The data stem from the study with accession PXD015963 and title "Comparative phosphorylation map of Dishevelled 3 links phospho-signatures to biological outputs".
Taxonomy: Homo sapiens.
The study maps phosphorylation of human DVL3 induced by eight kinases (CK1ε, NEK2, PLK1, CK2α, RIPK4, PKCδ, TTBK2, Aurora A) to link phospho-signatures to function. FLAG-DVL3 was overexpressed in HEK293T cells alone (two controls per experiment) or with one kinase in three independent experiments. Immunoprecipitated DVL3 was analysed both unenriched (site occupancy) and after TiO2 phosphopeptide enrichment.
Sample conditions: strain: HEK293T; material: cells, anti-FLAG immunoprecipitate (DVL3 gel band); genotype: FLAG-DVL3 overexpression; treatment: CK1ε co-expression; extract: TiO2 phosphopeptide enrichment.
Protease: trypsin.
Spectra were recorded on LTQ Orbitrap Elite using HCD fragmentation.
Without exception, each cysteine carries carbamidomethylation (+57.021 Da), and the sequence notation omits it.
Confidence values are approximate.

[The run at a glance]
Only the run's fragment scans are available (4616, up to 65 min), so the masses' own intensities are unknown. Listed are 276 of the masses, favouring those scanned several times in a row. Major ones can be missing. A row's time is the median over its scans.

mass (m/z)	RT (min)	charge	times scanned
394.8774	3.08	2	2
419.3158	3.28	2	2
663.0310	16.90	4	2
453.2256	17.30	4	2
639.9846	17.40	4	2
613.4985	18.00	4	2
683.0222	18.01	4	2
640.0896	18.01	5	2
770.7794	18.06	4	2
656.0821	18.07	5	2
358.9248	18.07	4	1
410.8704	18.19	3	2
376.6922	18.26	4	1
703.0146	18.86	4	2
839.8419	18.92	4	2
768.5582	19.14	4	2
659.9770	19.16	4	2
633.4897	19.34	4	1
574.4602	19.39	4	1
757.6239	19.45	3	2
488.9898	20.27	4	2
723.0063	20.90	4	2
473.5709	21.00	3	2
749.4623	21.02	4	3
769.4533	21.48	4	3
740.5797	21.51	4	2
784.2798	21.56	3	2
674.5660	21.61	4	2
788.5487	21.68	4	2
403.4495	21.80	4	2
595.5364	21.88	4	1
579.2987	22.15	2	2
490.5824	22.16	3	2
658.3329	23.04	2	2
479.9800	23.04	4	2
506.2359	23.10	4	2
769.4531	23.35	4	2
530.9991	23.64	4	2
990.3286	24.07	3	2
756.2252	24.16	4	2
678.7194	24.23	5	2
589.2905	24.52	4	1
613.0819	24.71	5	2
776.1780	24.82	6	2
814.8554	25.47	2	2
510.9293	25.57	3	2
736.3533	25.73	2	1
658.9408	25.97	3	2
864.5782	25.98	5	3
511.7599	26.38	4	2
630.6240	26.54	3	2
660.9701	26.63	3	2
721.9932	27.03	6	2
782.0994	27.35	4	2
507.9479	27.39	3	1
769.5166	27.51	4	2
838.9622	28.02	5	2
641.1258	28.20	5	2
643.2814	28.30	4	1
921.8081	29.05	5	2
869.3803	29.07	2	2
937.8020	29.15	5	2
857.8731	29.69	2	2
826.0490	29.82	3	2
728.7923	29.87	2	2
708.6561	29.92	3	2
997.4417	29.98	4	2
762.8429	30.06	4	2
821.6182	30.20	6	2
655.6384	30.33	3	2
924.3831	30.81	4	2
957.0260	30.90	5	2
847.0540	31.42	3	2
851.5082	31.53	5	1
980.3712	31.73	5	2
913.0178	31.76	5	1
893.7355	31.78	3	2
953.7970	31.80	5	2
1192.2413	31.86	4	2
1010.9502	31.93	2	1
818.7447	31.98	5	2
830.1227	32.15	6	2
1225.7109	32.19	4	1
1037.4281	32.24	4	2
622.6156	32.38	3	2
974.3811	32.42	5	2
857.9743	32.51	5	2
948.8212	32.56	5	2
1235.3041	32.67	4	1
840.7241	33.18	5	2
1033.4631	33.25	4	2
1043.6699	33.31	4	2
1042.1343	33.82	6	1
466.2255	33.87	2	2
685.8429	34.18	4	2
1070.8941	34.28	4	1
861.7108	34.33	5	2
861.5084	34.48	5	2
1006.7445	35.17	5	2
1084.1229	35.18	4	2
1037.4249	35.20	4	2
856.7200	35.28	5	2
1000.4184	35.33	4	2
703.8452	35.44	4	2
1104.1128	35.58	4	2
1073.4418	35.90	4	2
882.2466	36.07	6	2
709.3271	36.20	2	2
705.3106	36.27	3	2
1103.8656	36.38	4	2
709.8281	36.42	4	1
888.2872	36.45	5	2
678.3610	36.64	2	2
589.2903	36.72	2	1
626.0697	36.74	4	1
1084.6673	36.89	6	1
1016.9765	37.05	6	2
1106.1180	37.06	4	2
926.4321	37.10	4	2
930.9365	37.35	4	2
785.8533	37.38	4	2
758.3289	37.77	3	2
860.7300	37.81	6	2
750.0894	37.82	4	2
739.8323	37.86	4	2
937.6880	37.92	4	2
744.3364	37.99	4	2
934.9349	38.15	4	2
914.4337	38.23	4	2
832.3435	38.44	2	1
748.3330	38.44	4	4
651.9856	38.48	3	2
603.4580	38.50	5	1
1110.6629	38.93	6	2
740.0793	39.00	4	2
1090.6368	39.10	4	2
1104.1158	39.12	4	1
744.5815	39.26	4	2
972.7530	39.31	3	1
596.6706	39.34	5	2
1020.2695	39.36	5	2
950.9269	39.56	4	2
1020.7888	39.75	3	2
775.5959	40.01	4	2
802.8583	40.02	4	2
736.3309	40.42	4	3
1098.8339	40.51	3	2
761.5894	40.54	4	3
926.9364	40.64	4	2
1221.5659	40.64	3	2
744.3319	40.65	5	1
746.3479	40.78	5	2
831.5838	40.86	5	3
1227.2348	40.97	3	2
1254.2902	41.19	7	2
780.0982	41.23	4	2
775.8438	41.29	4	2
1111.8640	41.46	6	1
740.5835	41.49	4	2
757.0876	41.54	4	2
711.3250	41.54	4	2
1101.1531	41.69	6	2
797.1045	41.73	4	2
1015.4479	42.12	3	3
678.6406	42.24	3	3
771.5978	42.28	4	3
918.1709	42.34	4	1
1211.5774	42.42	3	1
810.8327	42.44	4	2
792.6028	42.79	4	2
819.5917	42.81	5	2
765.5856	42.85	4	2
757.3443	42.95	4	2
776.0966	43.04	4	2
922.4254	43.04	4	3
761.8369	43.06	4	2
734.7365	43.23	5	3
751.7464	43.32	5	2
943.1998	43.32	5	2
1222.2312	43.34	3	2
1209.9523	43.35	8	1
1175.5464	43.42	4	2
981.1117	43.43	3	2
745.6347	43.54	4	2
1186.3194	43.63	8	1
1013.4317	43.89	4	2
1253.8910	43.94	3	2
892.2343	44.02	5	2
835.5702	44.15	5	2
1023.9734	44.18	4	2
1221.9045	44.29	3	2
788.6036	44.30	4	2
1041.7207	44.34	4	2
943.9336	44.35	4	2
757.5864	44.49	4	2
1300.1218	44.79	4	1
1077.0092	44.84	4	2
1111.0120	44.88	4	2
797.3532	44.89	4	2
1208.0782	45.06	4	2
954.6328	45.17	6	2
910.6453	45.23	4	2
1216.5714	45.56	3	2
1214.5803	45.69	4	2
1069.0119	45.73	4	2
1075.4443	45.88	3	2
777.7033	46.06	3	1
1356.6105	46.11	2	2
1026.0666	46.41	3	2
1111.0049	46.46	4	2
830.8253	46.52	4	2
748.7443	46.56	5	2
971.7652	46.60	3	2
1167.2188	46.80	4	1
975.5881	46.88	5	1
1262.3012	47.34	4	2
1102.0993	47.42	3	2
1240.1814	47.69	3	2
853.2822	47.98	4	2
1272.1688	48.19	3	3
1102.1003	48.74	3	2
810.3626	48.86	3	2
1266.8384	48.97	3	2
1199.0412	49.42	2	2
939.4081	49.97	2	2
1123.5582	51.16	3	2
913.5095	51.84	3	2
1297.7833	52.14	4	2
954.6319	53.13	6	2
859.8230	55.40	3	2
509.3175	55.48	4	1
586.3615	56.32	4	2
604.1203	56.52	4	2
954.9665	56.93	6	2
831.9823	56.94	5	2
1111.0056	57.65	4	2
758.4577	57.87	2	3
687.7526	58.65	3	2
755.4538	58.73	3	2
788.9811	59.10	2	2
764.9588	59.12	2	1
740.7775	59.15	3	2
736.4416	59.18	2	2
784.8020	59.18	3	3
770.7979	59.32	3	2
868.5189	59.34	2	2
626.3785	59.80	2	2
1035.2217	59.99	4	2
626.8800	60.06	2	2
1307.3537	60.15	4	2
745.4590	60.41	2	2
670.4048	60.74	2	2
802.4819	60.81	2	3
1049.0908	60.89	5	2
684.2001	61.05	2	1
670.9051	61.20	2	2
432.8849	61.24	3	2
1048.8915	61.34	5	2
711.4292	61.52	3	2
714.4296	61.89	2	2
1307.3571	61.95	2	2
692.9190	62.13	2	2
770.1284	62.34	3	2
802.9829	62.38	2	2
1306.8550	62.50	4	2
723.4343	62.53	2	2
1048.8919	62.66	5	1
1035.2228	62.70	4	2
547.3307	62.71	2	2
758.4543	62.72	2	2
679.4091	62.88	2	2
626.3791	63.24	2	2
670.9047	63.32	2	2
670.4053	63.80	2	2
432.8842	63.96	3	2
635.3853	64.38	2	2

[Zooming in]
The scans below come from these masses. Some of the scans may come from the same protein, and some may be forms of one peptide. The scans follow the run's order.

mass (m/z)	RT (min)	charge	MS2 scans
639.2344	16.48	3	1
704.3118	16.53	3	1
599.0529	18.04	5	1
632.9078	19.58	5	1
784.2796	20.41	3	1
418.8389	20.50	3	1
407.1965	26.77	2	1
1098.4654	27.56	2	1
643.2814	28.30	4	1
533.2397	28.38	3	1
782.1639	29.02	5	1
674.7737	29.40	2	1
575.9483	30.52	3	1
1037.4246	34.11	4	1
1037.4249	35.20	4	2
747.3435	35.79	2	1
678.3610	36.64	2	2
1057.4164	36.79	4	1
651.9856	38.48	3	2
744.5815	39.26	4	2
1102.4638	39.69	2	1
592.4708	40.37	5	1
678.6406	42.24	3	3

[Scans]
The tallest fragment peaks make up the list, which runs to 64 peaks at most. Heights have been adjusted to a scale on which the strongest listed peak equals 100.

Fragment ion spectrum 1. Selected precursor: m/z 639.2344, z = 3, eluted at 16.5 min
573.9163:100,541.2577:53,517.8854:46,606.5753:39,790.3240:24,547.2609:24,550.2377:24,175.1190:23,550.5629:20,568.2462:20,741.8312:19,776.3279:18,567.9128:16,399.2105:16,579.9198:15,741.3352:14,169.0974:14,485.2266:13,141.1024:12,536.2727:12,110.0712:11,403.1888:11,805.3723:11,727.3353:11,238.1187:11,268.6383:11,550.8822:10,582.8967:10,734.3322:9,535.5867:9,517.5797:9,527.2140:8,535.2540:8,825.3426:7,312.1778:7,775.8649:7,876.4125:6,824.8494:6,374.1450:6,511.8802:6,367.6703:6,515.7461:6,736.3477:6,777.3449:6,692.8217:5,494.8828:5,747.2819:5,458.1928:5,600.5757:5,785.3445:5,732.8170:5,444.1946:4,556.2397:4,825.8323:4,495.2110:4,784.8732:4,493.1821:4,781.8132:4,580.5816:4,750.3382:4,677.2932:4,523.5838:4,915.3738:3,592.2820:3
Explained peaks:
175.1190: y1 +R
312.1778: y2 +H
399.2105: y3 +S
536.2727: y4 +H
268.6383: y4^2
169.0974: b2 +AP
734.3322: y6-98
367.6703: y6-98^2
805.3723: y7-98
403.1888: y7-98^2
876.4125: y8-98
527.2140: y9-18^2
515.7461: y10-98^2
677.2932: y12-98^2
238.1187: b3-98
747.2819: b7-98
374.1450: b7-98^2
915.3738: b9-98
458.1928: b9-98^2
141.1024: a2
606.5753: precursor-98^3
110.0712: immonium H
Likeliest peptide: APS[+79.9663]ERS[+79.9663]GPAAS[+79.9663]EHSHR
P(correct): 95%
Alternatives: none close
Protein: Segment polarity protein dishevelled homolog DVL-3 (DVL3, Q92997)

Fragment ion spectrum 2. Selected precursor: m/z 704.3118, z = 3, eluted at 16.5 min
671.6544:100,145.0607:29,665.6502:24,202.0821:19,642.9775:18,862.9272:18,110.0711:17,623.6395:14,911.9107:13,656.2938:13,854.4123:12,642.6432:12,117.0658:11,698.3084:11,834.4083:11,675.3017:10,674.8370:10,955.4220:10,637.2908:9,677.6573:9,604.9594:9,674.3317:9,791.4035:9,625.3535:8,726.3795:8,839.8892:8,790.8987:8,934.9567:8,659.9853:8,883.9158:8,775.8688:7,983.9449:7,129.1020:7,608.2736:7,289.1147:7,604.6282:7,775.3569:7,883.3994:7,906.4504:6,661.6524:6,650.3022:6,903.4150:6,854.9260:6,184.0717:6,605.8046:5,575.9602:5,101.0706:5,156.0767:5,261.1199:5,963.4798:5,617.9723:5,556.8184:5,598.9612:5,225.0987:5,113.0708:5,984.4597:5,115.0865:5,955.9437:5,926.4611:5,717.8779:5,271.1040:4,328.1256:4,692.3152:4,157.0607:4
Explained peaks:
605.8046: y10^2
674.3317: y11^2 +H
775.3569: y13^2 +SD
839.8892: y14^2 +E
883.3994: y15^2 +S
911.9107: y16^2 +G
955.4220: y17^2 +S
637.2908: y17^3
983.9449: y18^2 +G
656.2938: y18^3
675.3017: y19^3 +G
145.0607: b2 +SG
202.0821: b3 +G
289.1147: b4 +S
834.4083: y7-18
556.8184: y10-98^2
625.3535: y11-98^2
726.3795: y13-98^2
790.8987: y14-98^2
862.9272: y16-98^2
903.4150: y16-17^2
906.4504: y17-98^2
934.9567: y18-98^2
963.4798: y19-98^2
184.0717: b3-18
271.1040: b4-18
328.1256: b5-18
117.0658: a2
261.1199: a4
671.6544: precursor-98^3
698.3084: precursor-18^3
110.0711: immonium H
674.8370: y11^2 iso1
791.4035: y14-98^2 iso1
Likeliest peptide: SGGSGSESDHTTRSS[+79.9663]LRGPR
P(correct): 25%
Alternatives: SGGSGSESDHTTRS[+79.9663]SLRGPR (25%); SGGSGSESDHT[+79.9663]TRSSLRGPR (20%); SGGSGSESDHTT[+79.9663]RSSLRGPR (15%)
Too few site-determining ions to place the modification firmly.
Protein: Segment polarity protein dishevelled homolog DVL-3 (DVL3, Q92997)

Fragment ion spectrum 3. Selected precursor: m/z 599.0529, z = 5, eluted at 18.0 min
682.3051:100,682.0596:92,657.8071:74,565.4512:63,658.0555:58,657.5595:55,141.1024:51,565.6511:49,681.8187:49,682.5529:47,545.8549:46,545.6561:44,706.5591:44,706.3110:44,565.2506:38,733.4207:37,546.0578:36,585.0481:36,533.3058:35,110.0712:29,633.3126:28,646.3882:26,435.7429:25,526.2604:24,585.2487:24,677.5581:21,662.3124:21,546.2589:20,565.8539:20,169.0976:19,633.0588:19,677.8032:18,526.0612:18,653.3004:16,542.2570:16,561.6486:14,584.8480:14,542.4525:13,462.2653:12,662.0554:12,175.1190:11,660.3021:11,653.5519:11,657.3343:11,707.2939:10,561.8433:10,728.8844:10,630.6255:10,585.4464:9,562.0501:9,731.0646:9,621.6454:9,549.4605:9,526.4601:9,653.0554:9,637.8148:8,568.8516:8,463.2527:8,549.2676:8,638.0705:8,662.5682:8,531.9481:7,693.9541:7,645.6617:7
Explained peaks:
175.1190: y1 +R
462.2653: y4 +SSL
533.3058: y5 +A
646.3882: y6 +L
733.4207: y7 +S
435.7429: y8^2 +H
463.2527: y12^3
584.8480: y25^5
169.0976: b2 +AP
728.8844: y13-98^2
141.1024: a2
110.0712: immonium H
585.0481: y25^5 iso1
585.2487: y25^5 iso2
585.4464: y25^5 iso3
Likeliest peptide: APS[+79.9663]ERSGPAAS[+79.9663]EHS[+79.9663]HRSHHSLASSLR
P(correct): 15%
Alternatives: APSERS[+79.9663]GPAAS[+79.9663]EHS[+79.9663]HRSHHSLASSLR (10%); APS[+79.9663]ERS[+79.9663]GPAAS[+79.9663]EHSHRSHHSLASSLR (10%); APS[+79.9663]ERS[+79.9663]GPAASEHS[+79.9663]HRSHHSLASSLR (10%)
Too few site-determining ions to place the modification firmly.
Protein: Segment polarity protein dishevelled homolog DVL-3 (DVL3, Q92997), if the peptide is right

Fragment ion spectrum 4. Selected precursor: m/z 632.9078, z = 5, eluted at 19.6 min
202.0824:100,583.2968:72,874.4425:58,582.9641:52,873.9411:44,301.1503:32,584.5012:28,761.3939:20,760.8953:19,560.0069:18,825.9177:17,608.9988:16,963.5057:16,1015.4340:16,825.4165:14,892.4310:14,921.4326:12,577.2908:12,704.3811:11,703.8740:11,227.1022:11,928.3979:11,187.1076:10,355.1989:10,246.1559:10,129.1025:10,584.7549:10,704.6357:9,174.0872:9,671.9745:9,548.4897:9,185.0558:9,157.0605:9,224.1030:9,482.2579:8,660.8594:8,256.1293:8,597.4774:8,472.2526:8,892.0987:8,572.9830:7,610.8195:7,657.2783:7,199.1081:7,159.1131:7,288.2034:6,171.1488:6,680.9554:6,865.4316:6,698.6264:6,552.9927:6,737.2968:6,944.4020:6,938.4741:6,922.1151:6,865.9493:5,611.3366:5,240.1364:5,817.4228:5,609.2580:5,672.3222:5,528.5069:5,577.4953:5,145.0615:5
Explained peaks:
246.1559: y2 +AR
472.2526: y4 +PE
963.5057: y8
482.2579: y8^2
610.8195: y10^2 +EK
703.8740: y12^2 +SV
760.8953: y13^2 +N
825.4165: y14^2 +E
873.9411: y15^2 +P
582.9641: y15^3
892.0987: y24^3
202.0824: b2 +SN
301.1503: b3 +V
865.4316: y15-17^2
185.0558: b2-17
174.0872: a2
355.1989: int. EKP
583.2968: y15^3 iso1
704.3811: y12^2 iso1
761.3939: y13^2 iso1
825.9177: y14^2 iso1
874.4425: y15^2 iso1
892.4310: y24^3 iso1
Likeliest peptide: SNVVSPTKNEDN[+0.9840]GAPENSVEKPHEKPEAR
P(correct): 50%
Alternatives: SNVVSPTKNEDNGAPEN[+0.9840]SVEKPHEKPEAR (25%); SNVVSPTKN[+0.9840]EDNGAPENSVEKPHEKPEAR (10%)
Too few site-determining ions to place the modification firmly.
Protein: La-related protein 4 (LARP4, Q71RC2)

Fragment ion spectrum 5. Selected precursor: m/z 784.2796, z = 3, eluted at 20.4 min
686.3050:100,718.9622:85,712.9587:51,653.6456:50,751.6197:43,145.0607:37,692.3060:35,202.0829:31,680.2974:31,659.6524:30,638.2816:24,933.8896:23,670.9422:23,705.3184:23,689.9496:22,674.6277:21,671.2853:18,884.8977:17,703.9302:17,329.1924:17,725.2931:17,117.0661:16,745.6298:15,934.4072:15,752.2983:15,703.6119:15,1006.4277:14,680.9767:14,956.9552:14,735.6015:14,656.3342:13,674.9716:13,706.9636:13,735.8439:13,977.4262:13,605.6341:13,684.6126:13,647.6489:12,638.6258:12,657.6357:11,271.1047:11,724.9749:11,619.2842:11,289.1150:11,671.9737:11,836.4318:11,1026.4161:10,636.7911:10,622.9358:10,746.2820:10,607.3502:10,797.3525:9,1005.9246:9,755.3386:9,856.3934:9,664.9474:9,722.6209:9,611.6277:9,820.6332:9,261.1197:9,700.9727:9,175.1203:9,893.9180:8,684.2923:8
Explained peaks: no ion series assigned
Likeliest peptide: unidentified

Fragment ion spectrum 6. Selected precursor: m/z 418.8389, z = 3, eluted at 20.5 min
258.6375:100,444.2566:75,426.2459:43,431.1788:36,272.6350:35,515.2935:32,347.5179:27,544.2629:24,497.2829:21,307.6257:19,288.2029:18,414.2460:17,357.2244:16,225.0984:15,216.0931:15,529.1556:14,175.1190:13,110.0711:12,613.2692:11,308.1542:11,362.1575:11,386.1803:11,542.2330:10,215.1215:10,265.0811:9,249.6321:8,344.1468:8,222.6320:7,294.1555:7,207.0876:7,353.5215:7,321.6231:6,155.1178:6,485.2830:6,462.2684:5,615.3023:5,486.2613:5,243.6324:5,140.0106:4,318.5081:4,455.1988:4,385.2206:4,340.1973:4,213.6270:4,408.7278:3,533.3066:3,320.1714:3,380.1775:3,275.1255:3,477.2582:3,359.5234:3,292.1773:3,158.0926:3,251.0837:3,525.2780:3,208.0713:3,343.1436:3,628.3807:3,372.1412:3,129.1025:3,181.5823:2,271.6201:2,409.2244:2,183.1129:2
Explained peaks:
175.1190: y1 +R
288.2029: y2 +L
455.1988: y3 +S[+79.9663]
542.2330: y4 +S
271.6201: y4^2
613.2692: y5 +A
225.0984: b2 +SH
362.1575: b3 +H
181.5823: b3^2
529.1556: b4 +S[+79.9663]
265.0811: b4^2
321.6231: b5^2 +L
158.0926: y1-17
357.2244: y3-98
444.2566: y4-98
222.6320: y4-98^2
515.2935: y5-98
628.3807: y6-98
207.0876: b2-18
344.1468: b3-18
431.1788: b4-98
216.0931: b4-98^2
544.2629: b5-98
272.6350: b5-98^2
615.3023: b6-98
308.1542: b6-98^2
386.1803: precursor-98^3
275.1255: int. HH
110.0711: immonium H
Likeliest peptide: SHHS[+79.9663]LASS[+79.9663]LR
P(correct): 98%
Alternatives: none close
Protein: Segment polarity protein dishevelled homolog DVL-3 (DVL3, Q92997)

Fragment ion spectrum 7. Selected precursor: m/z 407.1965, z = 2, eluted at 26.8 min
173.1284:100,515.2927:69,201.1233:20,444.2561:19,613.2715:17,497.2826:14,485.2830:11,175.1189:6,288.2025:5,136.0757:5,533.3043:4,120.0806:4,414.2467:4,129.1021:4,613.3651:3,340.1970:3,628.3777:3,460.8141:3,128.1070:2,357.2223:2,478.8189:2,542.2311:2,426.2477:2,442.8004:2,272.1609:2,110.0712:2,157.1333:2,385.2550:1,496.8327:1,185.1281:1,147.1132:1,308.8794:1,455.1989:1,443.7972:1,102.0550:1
Compared with scan 6, the neutral mass is about 441.12 Da lighter. Shared peaks include scan 6's y1, y2, y3, y4 and y5.
Explained peaks:
175.1189: y1 +R
288.2025: y2 +L
455.1989: y3 +S[+79.9663]
542.2311: y4 +S
613.2715: y5 +A
201.1233: b2 +SL
272.1609: b3 +A
357.2223: y3-98
444.2561: y4-98
515.2927: y5-98
628.3777: y6-98
173.1284: a2
157.1333: int. LA-28
185.1281: int. LA
Likeliest peptide: SLASS[+79.9663]LR
P(correct): 95%
Alternatives: none close
Protein: Segment polarity protein dishevelled homolog DVL-3 (DVL3, Q92997) (or a close relative)

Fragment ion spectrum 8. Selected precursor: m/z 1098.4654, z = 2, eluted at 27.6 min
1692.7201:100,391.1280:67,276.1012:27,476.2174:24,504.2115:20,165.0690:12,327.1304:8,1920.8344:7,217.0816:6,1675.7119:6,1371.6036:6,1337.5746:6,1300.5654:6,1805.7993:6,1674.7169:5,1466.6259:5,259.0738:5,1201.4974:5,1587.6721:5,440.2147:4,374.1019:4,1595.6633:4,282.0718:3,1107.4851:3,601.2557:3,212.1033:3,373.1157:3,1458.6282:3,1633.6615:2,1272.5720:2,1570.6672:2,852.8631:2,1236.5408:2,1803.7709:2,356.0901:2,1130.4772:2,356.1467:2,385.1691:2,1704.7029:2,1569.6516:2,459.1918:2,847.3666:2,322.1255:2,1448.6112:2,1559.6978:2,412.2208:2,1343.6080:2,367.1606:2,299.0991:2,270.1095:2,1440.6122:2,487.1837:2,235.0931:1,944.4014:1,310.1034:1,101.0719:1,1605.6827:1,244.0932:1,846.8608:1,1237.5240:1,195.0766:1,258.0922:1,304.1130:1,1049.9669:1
Explained peaks:
235.0931: y2 +ES
322.1255: y3 +S
1107.4851: y11
1236.5408: y12 +E
1337.5746: y13 +T
1466.6259: y14 +E
1595.6633: y15 +E
1692.7201: y16 +P
846.8608: y16^2
1805.7993: y17 +I
1920.8344: y18 +D
276.1012: b2 +M[+15.9949]Q
391.1280: b3 +D
504.2115: b4 +I
1633.6615: b14
1704.7029: b15 +A
852.8631: b15^2
1803.7709: b16 +V
217.0816: y2-18
304.1130: y3-18
1448.6112: y14-18
1674.7169: y16-18
1675.7119: y16-17
212.1033: b2-64
258.0922: b2-18
259.0738: b2-17
327.1304: b3-64
373.1157: b3-18
374.1019: b3-17
440.2147: b4-64
487.1837: b4-17
476.2174: a4
244.0932: int. QD
356.1467: int. PEE
101.0719: immonium Q
847.3666: y16^2 iso1
Likeliest peptide: M[+15.9949]QDIPEETESRDGEAVASES
P(correct): 99%
Alternatives: none close
Protein: Rho guanine nucleotide exchange factor 2 (ARHGEF2, Q92974)

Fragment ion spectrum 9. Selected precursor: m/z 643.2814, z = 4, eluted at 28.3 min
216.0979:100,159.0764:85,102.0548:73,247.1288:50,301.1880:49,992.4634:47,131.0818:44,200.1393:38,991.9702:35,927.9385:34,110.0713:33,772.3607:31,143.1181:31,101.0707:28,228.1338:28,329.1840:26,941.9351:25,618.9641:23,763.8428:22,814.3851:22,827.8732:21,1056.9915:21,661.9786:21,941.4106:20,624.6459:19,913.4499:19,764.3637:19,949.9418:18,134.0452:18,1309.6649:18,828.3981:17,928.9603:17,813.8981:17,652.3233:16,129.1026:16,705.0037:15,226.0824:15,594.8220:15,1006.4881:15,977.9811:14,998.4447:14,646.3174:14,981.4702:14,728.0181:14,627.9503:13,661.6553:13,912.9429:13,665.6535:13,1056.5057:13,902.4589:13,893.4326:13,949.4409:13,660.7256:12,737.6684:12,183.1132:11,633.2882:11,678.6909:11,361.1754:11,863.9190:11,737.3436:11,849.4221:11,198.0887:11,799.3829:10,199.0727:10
Explained peaks:
134.0452: y1 +D
247.1288: y2 +L
361.1754: y3 +N
159.0764: b2 +TG
216.0979: b3 +G
329.1840: b4 +I
198.0887: b3-18
646.3174: b13-98^2
927.9385: b20-98^2
991.9702: b21-98^2
131.0818: a2
301.1880: a4
228.1338: int. GGI
101.0707: immonium Q
102.0548: immonium E
110.0713: immonium H
992.4634: b21-98^2 iso1
Likeliest peptide: TGGIGDS[+79.9663]RPPSFHPHAGGGSQENLD
P(correct): 40%
Alternatives: TGGIGDSRPPS[+79.9663]FHPHAGGGSQENLD (35%); TGGIGDSRPPSFHPHAGGGS[+79.9663]QENLD (15%)
Too few site-determining ions to place the modification firmly.
Protein: Segment polarity protein dishevelled homolog DVL-3 (DVL3, Q92997)

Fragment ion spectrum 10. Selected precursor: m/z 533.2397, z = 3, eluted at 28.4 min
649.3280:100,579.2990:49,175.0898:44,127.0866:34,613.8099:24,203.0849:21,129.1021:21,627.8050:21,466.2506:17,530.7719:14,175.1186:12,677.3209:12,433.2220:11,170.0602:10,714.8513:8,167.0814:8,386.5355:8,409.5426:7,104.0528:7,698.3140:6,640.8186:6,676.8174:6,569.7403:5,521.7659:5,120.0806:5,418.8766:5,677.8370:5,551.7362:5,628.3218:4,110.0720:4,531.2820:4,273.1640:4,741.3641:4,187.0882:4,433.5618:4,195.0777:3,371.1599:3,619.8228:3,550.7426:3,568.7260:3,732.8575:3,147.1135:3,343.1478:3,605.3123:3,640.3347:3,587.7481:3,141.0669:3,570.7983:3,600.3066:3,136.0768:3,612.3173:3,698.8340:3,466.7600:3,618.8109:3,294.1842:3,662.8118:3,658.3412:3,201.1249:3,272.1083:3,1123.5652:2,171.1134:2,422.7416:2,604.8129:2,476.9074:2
Explained peaks:
175.1186: y1 +R
273.1640: y4^2 +VRD
466.2506: y8^2
530.7719: y9^2 +E
579.2990: y10^2 +P
698.3140: y12^2 +AS[+79.9663]
203.0849: b2 +AM
521.7659: y9-18^2
613.8099: y11-98^2
649.3280: y12-98^2
714.8513: y13-98^2
175.0898: a2
171.1134: int. GL
104.0528: immonium M
Likeliest peptide: AMAS[+79.9663]PESGLEVRDR
P(correct): 99%
Alternatives: none close
Protein: Segment polarity protein dishevelled homolog DVL-3 (DVL3, Q92997)

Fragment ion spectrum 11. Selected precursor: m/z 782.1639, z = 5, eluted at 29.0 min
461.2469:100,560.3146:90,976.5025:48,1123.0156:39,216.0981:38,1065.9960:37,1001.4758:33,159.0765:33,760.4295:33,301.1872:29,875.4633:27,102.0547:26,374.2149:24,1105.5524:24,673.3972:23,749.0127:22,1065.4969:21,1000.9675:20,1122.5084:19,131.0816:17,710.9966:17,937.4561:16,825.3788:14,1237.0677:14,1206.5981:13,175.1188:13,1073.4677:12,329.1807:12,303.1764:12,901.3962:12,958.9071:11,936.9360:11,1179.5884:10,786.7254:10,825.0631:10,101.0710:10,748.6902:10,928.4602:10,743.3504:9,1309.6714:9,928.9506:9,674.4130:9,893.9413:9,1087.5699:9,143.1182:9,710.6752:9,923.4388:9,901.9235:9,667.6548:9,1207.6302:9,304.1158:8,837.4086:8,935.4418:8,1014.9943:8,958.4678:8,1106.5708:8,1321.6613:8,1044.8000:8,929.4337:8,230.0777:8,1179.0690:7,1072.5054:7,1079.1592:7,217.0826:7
Explained peaks:
175.1188: y1 +R
303.1764: y2 +Q
374.2149: y3 +A
461.2469: y4 +S
560.3146: y5 +V
673.3972: y6 +L
760.4295: y7 +S
875.4633: y8 +D
976.5025: y9 +T
1105.5524: y10 +E
1206.5981: y11 +T
159.0765: b2 +TG
216.0981: b3 +G
329.1807: b4 +I
936.9360: b20^2
1000.9675: b21^2 +Q
667.6548: b21^3
1065.4969: b22^2 +E
710.6752: b22^3
1122.5084: b23^2 +N
748.6902: b23^3
1179.0690: b24^2 +L
131.0816: a2
301.1872: a4
217.0826: int. DT
230.0777: int. DN
304.1158: int. TDS
101.0710: immonium Q
102.0547: immonium E
1001.4758: b21^2 iso1
1065.9960: b22^2 iso1
1123.0156: b23^2 iso1
Likeliest peptide: TGGIGDSRPPSFHPHAGGGSQENLDNDTETDSLVSAQR
P(correct): 99%
Alternatives: none close
Protein: Segment polarity protein dishevelled homolog DVL-3 (DVL3, Q92997)

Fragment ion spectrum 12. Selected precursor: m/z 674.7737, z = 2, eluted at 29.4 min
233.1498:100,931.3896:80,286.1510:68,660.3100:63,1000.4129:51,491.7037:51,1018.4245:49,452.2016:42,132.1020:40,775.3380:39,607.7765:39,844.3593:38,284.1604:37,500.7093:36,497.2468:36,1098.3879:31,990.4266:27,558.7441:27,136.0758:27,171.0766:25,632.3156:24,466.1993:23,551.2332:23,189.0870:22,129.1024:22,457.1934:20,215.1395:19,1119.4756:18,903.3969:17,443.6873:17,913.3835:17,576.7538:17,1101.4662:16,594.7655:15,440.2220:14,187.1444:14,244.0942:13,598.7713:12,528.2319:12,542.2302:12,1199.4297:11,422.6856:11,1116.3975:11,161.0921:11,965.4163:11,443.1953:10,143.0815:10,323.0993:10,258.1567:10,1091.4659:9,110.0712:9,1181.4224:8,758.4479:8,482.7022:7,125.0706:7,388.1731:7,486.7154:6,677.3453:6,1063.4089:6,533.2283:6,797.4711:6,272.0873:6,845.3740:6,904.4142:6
Explained peaks:
132.1020: y1 +L
233.1498: y2 +T
286.1510: b2 +RE
440.2220: b4 +PG
497.2468: b5 +G
660.3100: b6 +Y
775.3380: b7 +D
388.1731: b7^2
1116.3975: b10 +S[+79.9663]SS
215.1395: y2-18
965.4163: y10-98
844.3593: b8-98
422.6856: b8-98^2
931.3896: b9-98
466.1993: b9-98^2
1018.4245: b10-98
1098.3879: b10-18
1119.4756: b11-98
1199.4297: b11-18
258.1567: a2
632.3156: a6
161.0921: int. ST-28
171.0766: int. ST-18
189.0870: int. ST
136.0758: immonium Y
Likeliest peptide: REPGGYDS[+79.9663]SSTL
P(correct): 90%
Alternatives: REPGGYDSS[+79.9663]STL (5%)
Too few site-determining ions to place the modification firmly.
Protein: Segment polarity protein dishevelled homolog DVL-3 (DVL3, Q92997)

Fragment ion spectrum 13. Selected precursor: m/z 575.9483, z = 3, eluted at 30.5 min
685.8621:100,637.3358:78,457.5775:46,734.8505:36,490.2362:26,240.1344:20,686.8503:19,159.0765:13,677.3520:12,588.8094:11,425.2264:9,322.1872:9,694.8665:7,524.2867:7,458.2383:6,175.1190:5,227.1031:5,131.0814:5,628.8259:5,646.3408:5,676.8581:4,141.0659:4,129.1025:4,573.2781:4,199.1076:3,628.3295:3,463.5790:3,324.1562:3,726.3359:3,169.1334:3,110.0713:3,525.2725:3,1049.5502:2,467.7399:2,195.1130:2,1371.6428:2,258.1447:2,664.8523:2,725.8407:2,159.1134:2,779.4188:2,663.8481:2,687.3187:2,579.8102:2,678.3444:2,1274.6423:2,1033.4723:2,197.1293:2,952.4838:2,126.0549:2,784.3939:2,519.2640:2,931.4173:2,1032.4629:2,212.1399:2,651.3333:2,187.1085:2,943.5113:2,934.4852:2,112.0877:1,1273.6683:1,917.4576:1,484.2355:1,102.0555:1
Explained peaks:
175.1190: y1 +R
322.1872: y2 +F
931.4173: y7
1032.4629: y8 +T
573.2781: y9^2 +L
1371.6428: y11 +PE
734.8505: y12^2 +P
490.2362: y12^3
159.0765: b2 +AS
258.1447: b3 +V
519.2640: y4-98
934.4852: y8-98
524.2867: y9-98^2
588.8094: y10-98^2
1273.6683: y11-98
637.3358: y11-98^2
685.8621: y12-98^2
725.8407: y12-18^2
726.3359: y12-17^2
141.0659: b2-18
240.1344: b3-18
131.0814: a2
159.1134: int. SV-28
169.1334: int. VP-28
187.1085: int. SV
195.1130: int. PP
197.1293: int. VP
199.1076: int. PE-28
227.1031: int. PE
324.1562: int. PPE
102.0555: immonium E
112.0877: immonium R-17
1033.4723: y8 iso1
Likeliest peptide: ASVPPELTASRQS[+79.9663]FR
P(correct): 75%
Alternatives: ASVPPELTAS[+79.9663]RQSFR (20%)
Too few site-determining ions to place the modification firmly.
Protein: Segment polarity protein dishevelled homolog DVL-3 (DVL3, Q92997)

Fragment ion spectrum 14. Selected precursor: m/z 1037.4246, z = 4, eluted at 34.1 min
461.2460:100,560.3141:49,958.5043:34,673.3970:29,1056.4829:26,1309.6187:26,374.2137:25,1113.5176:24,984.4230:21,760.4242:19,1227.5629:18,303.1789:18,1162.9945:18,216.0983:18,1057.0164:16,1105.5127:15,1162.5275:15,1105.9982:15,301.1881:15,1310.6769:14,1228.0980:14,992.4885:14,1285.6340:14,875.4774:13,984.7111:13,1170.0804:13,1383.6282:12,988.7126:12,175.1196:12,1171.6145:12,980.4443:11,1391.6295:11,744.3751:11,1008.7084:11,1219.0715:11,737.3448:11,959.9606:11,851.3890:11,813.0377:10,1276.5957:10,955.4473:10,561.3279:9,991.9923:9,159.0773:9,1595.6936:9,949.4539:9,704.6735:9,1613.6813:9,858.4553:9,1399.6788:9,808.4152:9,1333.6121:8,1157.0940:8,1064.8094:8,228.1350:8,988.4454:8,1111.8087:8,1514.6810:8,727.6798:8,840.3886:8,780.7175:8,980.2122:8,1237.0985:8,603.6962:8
Explained peaks:
175.1196: y1 +R
303.1789: y2 +Q
374.2137: y3 +A
461.2460: y4 +S
560.3141: y5 +V
673.3970: y6 +L
760.4242: y7 +S
1056.4829: y9 +T[+79.9663]D
159.0773: b2 +TG
216.0983: b3 +G
744.3751: b8
1309.6187: b13
813.0377: b24^3
958.5043: y9-98
1113.5176: b23-98^2
1227.5629: b25-98^2
228.1350: int. NL
Likeliest peptide: TGGIGDSRPPSFHPHAGGGS[+79.9663]QENLDNDT[+79.9663]ET[+79.9663]DSLVSAQR
P(correct): 35%
Alternatives: TGGIGDSRPPSFHPHAGGGS[+79.9663]QENLDNDT[+79.9663]ETDS[+79.9663]LVSAQR (20%); TGGIGDSRPPSFHPHAGGGS[+79.9663]QENLDNDTET[+79.9663]DS[+79.9663]LVSAQR (5%); TGGIGDSRPPS[+79.9663]FHPHAGGGSQENLDNDT[+79.9663]ET[+79.9663]DSLVSAQR (5%)
Too few site-determining ions to place the modification firmly.
Protein: Segment polarity protein dishevelled homolog DVL-3 (DVL3, Q92997), if the peptide is right

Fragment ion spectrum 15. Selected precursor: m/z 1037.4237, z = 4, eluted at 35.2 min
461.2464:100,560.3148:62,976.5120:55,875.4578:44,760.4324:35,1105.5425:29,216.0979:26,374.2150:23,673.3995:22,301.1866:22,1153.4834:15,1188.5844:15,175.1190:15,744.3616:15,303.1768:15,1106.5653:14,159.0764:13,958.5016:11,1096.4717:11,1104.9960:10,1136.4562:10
Compared with scan 11, this peptide measures about 239.88 Da heavier. Recurring here: scan 11's y3, y4, y5, y6, y7, y8, y9 and y10.
Explained peaks:
175.1190: y1 +R
303.1768: y2 +Q
374.2150: y3 +A
461.2464: y4 +S
560.3148: y5 +V
673.3995: y6 +L
760.4324: y7 +S
875.4578: y8 +D
976.5120: y9 +T
1105.5425: y10 +E
159.0764: b2 +TG
216.0979: b3 +G
744.3616: b8
958.5016: y9-18
1188.5844: y11-98
1096.4717: b22-98^2
1136.4562: b22-18^2
1153.4834: b23-98^2
Likeliest peptide: TGGIGDSRPPS[+79.9663]FHPHAGGGS[+79.9663]QENLDNDT[+79.9663]ETDSLVSAQR
P(correct): 50%
Alternatives: TGGIGDS[+79.9663]RPPS[+79.9663]FHPHAGGGS[+79.9663]QENLDNDTETDSLVSAQR (10%); TGGIGDS[+79.9663]RPPSFHPHAGGGS[+79.9663]QENLDNDT[+79.9663]ETDSLVSAQR (5%); TGGIGDS[+79.9663]RPPS[+79.9663]FHPHAGGGSQENLDNDT[+79.9663]ETDSLVSAQR (5%)
Too few site-determining ions to place the modification firmly.
Protein: Segment polarity protein dishevelled homolog DVL-3 (DVL3, Q92997), if the peptide is right

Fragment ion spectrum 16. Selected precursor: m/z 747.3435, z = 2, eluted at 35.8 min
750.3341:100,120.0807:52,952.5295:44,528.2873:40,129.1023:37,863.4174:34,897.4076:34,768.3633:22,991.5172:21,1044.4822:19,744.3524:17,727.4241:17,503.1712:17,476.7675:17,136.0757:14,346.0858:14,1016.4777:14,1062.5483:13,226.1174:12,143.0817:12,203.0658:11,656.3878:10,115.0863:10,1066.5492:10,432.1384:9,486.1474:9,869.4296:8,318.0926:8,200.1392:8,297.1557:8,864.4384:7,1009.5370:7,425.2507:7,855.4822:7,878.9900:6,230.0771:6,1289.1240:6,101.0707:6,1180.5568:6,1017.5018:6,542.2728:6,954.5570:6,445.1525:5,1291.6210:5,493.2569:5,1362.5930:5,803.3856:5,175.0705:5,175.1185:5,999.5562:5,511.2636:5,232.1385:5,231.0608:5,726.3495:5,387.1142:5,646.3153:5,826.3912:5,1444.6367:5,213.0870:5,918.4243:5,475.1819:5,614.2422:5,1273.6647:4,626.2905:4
Explained peaks:
175.1185: y1 +R
232.1385: y2 +G
493.2569: y4 +FN
750.3341: y6 +PC
863.4174: y7 +L
991.5172: y8 +K
1062.5483: y9 +A
1291.6210: y11 +DN
646.3153: y11^2
203.0658: b2 +SD
318.0926: b3 +D
432.1384: b4 +N
503.1712: b5 +A
744.3524: b7 +KL
486.1474: b5-17
614.2422: b6-17
175.0705: a2
200.1392: int. AK
230.0771: int. DN
231.0608: int. DD
120.0807: immonium F
Likeliest peptide: SDDNAKLPCFNGR
P(correct): 99%
Alternatives: none close
Protein: Segment polarity protein dishevelled homolog DVL-3 (DVL3, Q92997)

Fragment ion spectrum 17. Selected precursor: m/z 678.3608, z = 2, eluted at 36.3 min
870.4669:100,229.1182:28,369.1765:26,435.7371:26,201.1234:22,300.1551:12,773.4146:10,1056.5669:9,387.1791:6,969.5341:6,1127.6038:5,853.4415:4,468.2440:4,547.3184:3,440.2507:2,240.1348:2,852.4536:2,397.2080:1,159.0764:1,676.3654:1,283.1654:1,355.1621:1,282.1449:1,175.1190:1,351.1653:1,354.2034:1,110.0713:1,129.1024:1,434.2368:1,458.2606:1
Explained peaks:
175.1190: y1 +R
434.2368: y4 +TAS
547.3184: y5 +L
676.3654: y6 +E
773.4146: y7 +P
870.4669: y8 +P
435.7371: y8^2
969.5341: y9 +V
1056.5669: y10 +S
1127.6038: y11 +A
229.1182: b2 +DL
300.1551: b3 +A
852.4536: y8-18
853.4415: y8-17
282.1449: b3-18
369.1765: b4-18
468.2440: b5-18
201.1234: a2
159.0764: int. AS
Likeliest peptide: DLASVPPELTASR
P(correct): 99%
Alternatives: none close
Protein: Segment polarity protein dishevelled homolog DVL-3 (DVL3, Q92997)

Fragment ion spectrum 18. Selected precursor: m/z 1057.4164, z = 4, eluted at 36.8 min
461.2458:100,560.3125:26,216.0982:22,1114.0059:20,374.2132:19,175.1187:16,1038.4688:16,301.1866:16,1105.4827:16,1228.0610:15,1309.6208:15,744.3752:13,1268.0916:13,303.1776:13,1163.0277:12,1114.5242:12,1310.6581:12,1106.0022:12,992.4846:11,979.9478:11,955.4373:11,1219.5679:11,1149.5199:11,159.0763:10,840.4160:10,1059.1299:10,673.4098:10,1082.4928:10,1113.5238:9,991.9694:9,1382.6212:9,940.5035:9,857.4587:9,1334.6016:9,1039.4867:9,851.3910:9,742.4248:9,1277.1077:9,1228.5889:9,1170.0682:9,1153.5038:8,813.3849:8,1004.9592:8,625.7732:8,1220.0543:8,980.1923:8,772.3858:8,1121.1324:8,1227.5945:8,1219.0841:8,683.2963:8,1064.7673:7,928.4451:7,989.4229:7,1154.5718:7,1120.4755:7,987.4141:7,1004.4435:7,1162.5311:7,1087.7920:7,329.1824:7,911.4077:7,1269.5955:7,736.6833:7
Relative to scan 11, this peptide measures about 319.85 Da heavier. Recurring here: that scan's b3, b4, y1, y2, y3, y4, y5 and y6.
Explained peaks:
175.1187: y1 +R
303.1776: y2 +Q
374.2132: y3 +A
461.2458: y4 +S
560.3125: y5 +V
673.4098: y6 +L
955.4373: y8 +DS[+79.9663]
159.0763: b2 +TG
216.0982: b3 +G
329.1824: b4 +I
744.3752: b8
1309.6208: b13
772.3858: b15^2 +PH
1105.4827: b22^2
742.4248: y7-98
857.4587: y8-98
1038.4688: y9-98
1154.5718: b12-18
991.9694: b21-98^2
1113.5238: b23-98^2
1153.5038: b23-18^2
1170.0682: b24-98^2
301.1866: a4
Likeliest peptide: TGGIGDSRPPSFHPHAGGGS[+79.9663]QENLDNDT[+79.9663]ET[+79.9663]DS[+79.9663]LVSAQR
P(correct): 80%
Alternatives: none close
Protein: Segment polarity protein dishevelled homolog DVL-3 (DVL3, Q92997), if the peptide is right

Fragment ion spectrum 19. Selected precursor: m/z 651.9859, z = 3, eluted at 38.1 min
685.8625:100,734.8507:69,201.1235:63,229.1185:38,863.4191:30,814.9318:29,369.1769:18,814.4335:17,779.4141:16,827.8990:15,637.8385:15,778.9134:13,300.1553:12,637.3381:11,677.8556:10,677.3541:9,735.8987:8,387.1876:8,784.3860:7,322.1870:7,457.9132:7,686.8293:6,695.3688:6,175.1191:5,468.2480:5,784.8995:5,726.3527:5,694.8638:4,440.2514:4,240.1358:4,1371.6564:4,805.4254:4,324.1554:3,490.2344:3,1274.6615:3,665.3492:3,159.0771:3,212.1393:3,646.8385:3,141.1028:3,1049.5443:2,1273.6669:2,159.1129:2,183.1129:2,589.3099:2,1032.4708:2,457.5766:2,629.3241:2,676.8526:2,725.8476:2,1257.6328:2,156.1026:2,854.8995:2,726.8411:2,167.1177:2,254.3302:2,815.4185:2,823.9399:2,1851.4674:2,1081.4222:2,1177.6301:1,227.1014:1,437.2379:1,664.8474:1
Against scan 17, the neutral mass is about 598.23 Da heavier. The peaks in common include scan 17's b2, b3 and y1. Moved by the same mass, divided by the ion's charge: scan 17's y4 to 1032.4708 (y8 here), y8^2 to 734.8507 (y12^2 here).
Explained peaks:
175.1191: y1 +R
322.1870: y2 +F
1032.4708: y8
734.8507: y12^2
784.3860: y13^2 +V
827.8990: y14^2 +S
863.4191: y15^2 +A
229.1185: b2 +DL
300.1553: b3 +A
387.1876: b4 +S
1273.6669: y11-98
637.3381: y11-98^2
685.8625: y12-98^2
725.8476: y12-18^2
778.9134: y14-98^2
814.4335: y15-98^2
854.8995: y15-17^2
369.1769: b4-18
468.2480: b5-18
201.1235: a2
159.0771: int. AS
227.1014: int. PE
324.1554: int. PPE
437.2379: int. PPEL
637.8385: y11-98^2 iso1
779.4141: y14-98^2 iso1
814.9318: y15-98^2 iso1
1274.6615: y11-98 iso1
Likeliest peptide: DLASVPPELTASRQS[+79.9663]FR
P(correct): 55%
Alternatives: DLASVPPELTAS[+79.9663]RQSFR (30%); DLASVPPELT[+79.9663]ASRQSFR (10%)
Too few site-determining ions to place the modification firmly.
Protein: Segment polarity protein dishevelled homolog DVL-3 (DVL3, Q92997)

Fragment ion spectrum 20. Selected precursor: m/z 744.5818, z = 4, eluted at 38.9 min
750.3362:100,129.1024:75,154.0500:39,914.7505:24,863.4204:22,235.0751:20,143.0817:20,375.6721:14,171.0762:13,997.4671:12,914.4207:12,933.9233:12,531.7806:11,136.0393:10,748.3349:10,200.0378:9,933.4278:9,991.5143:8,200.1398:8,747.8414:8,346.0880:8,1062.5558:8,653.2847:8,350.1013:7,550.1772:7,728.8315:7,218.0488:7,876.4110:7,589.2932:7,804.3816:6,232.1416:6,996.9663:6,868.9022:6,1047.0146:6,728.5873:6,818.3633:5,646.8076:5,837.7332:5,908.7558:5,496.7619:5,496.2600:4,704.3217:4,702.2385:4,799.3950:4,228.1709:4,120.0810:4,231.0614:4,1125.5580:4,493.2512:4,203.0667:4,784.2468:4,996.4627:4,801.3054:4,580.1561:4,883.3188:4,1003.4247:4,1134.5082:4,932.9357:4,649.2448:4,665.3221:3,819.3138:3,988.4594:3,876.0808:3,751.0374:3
Compared with scan 16, the neutral mass is about 1481.63 Da heavier. The peaks in common include that scan's y2, y4, y6, y7, y8 and y9.
Explained peaks:
232.1416: y2 +GR
493.2512: y4 +FN
653.2847: y5 +C
750.3362: y6 +P
375.6721: y6^2
863.4204: y7 +L
991.5143: y8 +K
496.2600: y8^2
1062.5558: y9 +A
531.7806: y9^2
589.2932: y10^2 +N[+0.9840]
646.8076: y11^2 +D
704.3217: y12^2 +D
747.8414: y13^2 +S
804.3816: y14^2 +I
868.9022: y15^2 +E
933.4278: y16^2 +E
997.4671: y17^2 +K
665.3221: y17^3
1047.0146: y18^2 +V
799.3950: y21^3 +FGV
837.7332: y22^3 +D
876.0808: y23^3 +D
914.4207: y24^3 +D
235.0751: b2 +SM[+15.9949]
350.1013: b3 +D
580.1561: b5 +DD
784.2468: b7 +FG
883.3188: b8 +V
988.4594: y17-18^2
171.0762: b2-64
819.3138: b8-64
728.5873: precursor-64^4
200.1398: int. AK
203.0667: int. SD
228.1709: int. VK
231.0614: int. DD
346.0880: int. DDD
120.0810: immonium F
496.7619: y8^2 iso1
728.8315: precursor-64^4 iso1
876.4110: y23^3 iso1
914.7505: y24^3 iso1
933.9233: y16^2 iso1
Likeliest peptide: SM[+15.9949]DDDFGVVKEEISDDN[+0.9840]AKLPCFNGR
P(correct): 99%
Alternatives: none close
Protein: Segment polarity protein dishevelled homolog DVL-3 (DVL3, Q92997)

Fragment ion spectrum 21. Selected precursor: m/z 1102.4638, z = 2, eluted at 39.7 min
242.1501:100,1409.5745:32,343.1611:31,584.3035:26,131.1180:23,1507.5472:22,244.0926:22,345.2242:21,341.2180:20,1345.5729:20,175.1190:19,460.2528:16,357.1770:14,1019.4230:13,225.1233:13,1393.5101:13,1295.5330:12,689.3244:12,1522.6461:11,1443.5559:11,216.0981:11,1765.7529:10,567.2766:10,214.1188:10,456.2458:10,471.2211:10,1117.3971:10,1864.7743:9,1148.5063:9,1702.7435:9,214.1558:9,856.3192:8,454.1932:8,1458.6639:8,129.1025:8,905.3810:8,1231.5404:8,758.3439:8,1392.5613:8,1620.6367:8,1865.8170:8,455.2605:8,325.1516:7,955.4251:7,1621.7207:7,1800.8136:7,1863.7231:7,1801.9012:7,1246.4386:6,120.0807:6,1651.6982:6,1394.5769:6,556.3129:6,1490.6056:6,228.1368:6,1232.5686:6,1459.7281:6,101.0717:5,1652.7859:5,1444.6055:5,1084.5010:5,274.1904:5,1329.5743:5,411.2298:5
Explained peaks:
175.1190: y1 +R
274.1904: y2 +V
345.2242: y3 +A
460.2528: y4 +D
689.3244: y6 +ND
856.3192: y7 +S[+79.9663]
1117.3971: y9 +NM[+15.9949]
1246.4386: y10 +E
1393.5101: y11 +F
1507.5472: y12 +N
1620.6367: y13 +I
1863.7231: y15 +NE
242.1501: b2 +LQ
341.2180: b3 +V
455.2605: b4 +N
584.3035: b5 +E
758.3439: y7-98
905.3810: y8-98
1019.4230: y9-98
1295.5330: y11-98
1409.5745: y12-98
1443.5559: y12-64
1522.6461: y13-98
1651.6982: y14-98
1765.7529: y15-98
225.1233: b2-17
567.2766: b5-17
214.1558: a2
556.3129: a5
214.1188: int. VN
216.0981: int. NE-28
244.0926: int. NE
325.1516: int. VNE-18
343.1611: int. VNE
357.1770: int. NEI
456.2458: int. VNEI
471.2211: int. QVNE
101.0717: immonium Q
120.0807: immonium F
Likeliest peptide: LQVNEINFENM[+15.9949]S[+79.9663]NDDAVR
P(correct): 99%
Alternatives: none close
Protein: Segment polarity protein dishevelled homolog DVL-3 (DVL3, Q92997)

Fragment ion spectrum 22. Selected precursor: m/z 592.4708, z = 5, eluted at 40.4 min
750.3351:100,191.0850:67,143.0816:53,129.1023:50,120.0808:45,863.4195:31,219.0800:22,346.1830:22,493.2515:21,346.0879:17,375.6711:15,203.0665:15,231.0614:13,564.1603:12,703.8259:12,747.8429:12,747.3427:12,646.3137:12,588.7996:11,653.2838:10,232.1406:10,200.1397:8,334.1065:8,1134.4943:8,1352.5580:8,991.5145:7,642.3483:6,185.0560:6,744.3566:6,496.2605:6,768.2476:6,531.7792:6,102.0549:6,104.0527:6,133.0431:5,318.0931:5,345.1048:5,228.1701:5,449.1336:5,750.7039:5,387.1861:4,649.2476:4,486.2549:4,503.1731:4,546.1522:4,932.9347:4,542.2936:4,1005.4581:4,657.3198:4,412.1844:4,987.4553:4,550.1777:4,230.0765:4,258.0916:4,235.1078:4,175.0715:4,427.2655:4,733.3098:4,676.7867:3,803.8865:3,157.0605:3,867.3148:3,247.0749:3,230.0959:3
Relative to scan 16, the neutral mass is about 1464.65 Da heavier. Recurring here: scan 16's y2, y4, y6, y7, y8 and y11^2.
Explained peaks:
232.1406: y2 +GR
346.1830: y3 +N
493.2515: y4 +F
653.2838: y5 +C
750.3351: y6 +P
375.6711: y6^2
863.4195: y7 +L
991.5145: y8 +K
496.2605: y8^2
531.7792: y9^2 +A
588.7996: y10^2 +N
646.3137: y11^2 +D
703.8259: y12^2 +D
747.3427: y13^2 +S
803.8865: y14^2 +I
932.9347: y16^2 +EE
219.0800: b2 +SM
334.1065: b3 +D
449.1336: b4 +D
564.1603: b5 +D
768.2476: b7 +FG
867.3148: b8 +V
1352.5580: b12
676.7867: b12^2
733.3098: y6-17
546.1522: b5-18
191.0850: a2
175.0715: int. SD-28
185.0560: int. SD-18
200.1397: int. AK
203.0665: int. SD
228.1701: int. VK
230.0765: int. DN
230.0959: int. PC-28
231.0614: int. DD
247.0749: int. MD
258.0916: int. PC
318.0931: int. SDD
345.1048: int. DDN
346.0879: int. DDD
387.1861: int. KEE
427.2655: int. NAKL
486.2549: int. VKEE
102.0549: immonium E
104.0527: immonium M
120.0808: immonium F
133.0431: immonium C(cam)
747.8429: y13^2 iso1
Likeliest peptide: SMDDDFGVVKEEISDDNAKLPCFNGR
P(correct): 99%
Alternatives: none close
Protein: Segment polarity protein dishevelled homolog DVL-3 (DVL3, Q92997)

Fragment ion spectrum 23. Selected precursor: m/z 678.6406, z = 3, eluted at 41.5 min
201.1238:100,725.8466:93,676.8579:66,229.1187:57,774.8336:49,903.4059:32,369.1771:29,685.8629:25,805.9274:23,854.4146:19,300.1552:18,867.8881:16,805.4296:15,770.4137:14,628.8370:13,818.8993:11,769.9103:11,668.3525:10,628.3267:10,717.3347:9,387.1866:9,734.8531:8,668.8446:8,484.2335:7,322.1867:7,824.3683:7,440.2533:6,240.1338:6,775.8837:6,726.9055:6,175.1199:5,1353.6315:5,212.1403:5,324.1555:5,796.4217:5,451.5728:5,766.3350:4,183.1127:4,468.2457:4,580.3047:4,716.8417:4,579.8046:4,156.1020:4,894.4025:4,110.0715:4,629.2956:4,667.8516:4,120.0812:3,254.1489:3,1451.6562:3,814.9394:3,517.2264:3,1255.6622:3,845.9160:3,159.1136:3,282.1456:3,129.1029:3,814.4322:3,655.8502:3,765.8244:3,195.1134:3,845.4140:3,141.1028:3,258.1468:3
Against scan 17, the neutral mass is about 678.19 Da heavier. The peaks in common include scan 17's b2, b3 and y1. Moved by the same mass, divided by the ion's charge: scan 17's y8^2 to 774.8336 (y12^2 here).
Explained peaks:
175.1199: y1 +R
322.1867: y2 +F
774.8336: y12^2
824.3683: y13^2 +V
867.8881: y14^2 +S
903.4059: y15^2 +A
229.1187: b2 +DL
300.1552: b3 +A
387.1866: b4 +S
1353.6315: y11-98
725.8466: y12-98^2
765.8244: y12-18^2
818.8993: y14-98^2
854.4146: y15-98^2
894.4025: y15-18^2
282.1456: b3-18
369.1771: b4-18
468.2457: b5-18
201.1238: a2
195.1134: int. PP
240.1338: int. ASV-18
258.1468: int. ASV
324.1555: int. PPE
120.0812: immonium F
Likeliest peptide: DLASVPPELTAS[+79.9663]RQS[+79.9663]FR
P(correct): 50%
Alternatives: DLASVPPELT[+79.9663]ASRQS[+79.9663]FR (25%); DLASVPPELT[+79.9663]AS[+79.9663]RQSFR (15%)
Too few site-determining ions to place the modification firmly.
Protein: Segment polarity protein dishevelled homolog DVL-3 (DVL3, Q92997)

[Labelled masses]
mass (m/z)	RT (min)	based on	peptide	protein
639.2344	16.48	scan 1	APS[+79.9663]ERS[+79.9663]GPAAS[+79.9663]EHSHR	DVL3
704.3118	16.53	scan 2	SGGSGSESDHTTRSS[+79.9663]LRGPR (site uncertain)	DVL3
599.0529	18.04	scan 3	APS[+79.9663]ERSGPAAS[+79.9663]EHS[+79.9663]HRSHHSLASSLR (only a guess)	DVL3, if the peptide is right
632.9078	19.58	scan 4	SNVVSPTKNEDN[+0.9840]GAPENSVEKPHEKPEAR (site uncertain)	LARP4
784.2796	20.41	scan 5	unassigned	-
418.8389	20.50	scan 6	SHHS[+79.9663]LASS[+79.9663]LR	DVL3
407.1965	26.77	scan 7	SLASS[+79.9663]LR	DVL3 (or a close relative)
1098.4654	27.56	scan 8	M[+15.9949]QDIPEETESRDGEAVASES	ARHGEF2
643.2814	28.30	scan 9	TGGIGDS[+79.9663]RPPSFHPHAGGGSQENLD (site uncertain)	DVL3
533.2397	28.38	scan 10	AMAS[+79.9663]PESGLEVRDR	DVL3
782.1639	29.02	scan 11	TGGIGDSRPPSFHPHAGGGSQENLDNDTETDSLVSAQR	DVL3
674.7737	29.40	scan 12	REPGGYDS[+79.9663]SSTL (site uncertain)	DVL3
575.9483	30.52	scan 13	ASVPPELTASRQS[+79.9663]FR (site uncertain)	DVL3
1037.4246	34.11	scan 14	TGGIGDSRPPSFHPHAGGGS[+79.9663]QENLDNDT[+79.9663]ET[+79.9663]DSLVSAQR (only a guess)	DVL3, if the peptide is right
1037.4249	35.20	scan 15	TGGIGDSRPPS[+79.9663]FHPHAGGGS[+79.9663]QENLDNDT[+79.9663]ETDSLVSAQR (uncertain)	DVL3, if the peptide is right
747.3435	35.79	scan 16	SDDNAKLPCFNGR	DVL3
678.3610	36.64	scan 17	DLASVPPELTASR	DVL3
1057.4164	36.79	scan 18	TGGIGDSRPPSFHPHAGGGS[+79.9663]QENLDNDT[+79.9663]ET[+79.9663]DS[+79.9663]LVSAQR (uncertain)	DVL3, if the peptide is right
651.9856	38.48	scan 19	DLASVPPELTASRQS[+79.9663]FR (site uncertain)	DVL3
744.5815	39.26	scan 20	SM[+15.9949]DDDFGVVKEEISDDN[+0.9840]AKLPCFNGR	DVL3
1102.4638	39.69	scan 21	LQVNEINFENM[+15.9949]S[+79.9663]NDDAVR	DVL3
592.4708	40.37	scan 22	SMDDDFGVVKEEISDDNAKLPCFNGR	DVL3
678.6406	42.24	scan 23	DLASVPPELTAS[+79.9663]RQS[+79.9663]FR (site uncertain)	DVL3

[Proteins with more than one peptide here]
- Scans 1, 2, 6, 7, 9, 10, 11, 12, 13, 16, 17, 19, 20, 21, 22 and 23: 14 peptides of Segment polarity protein dishevelled homolog DVL-3 (DVL3, Q92997). These scans cover residues 48-73, 106-143, 168-179, 300-317, 418-431, 598-617, 620-645 and 686-702 of its 716 residues. 1 of the peptides could also come from a close relative. Scans 3, 14, 15 and 18 may belong here too.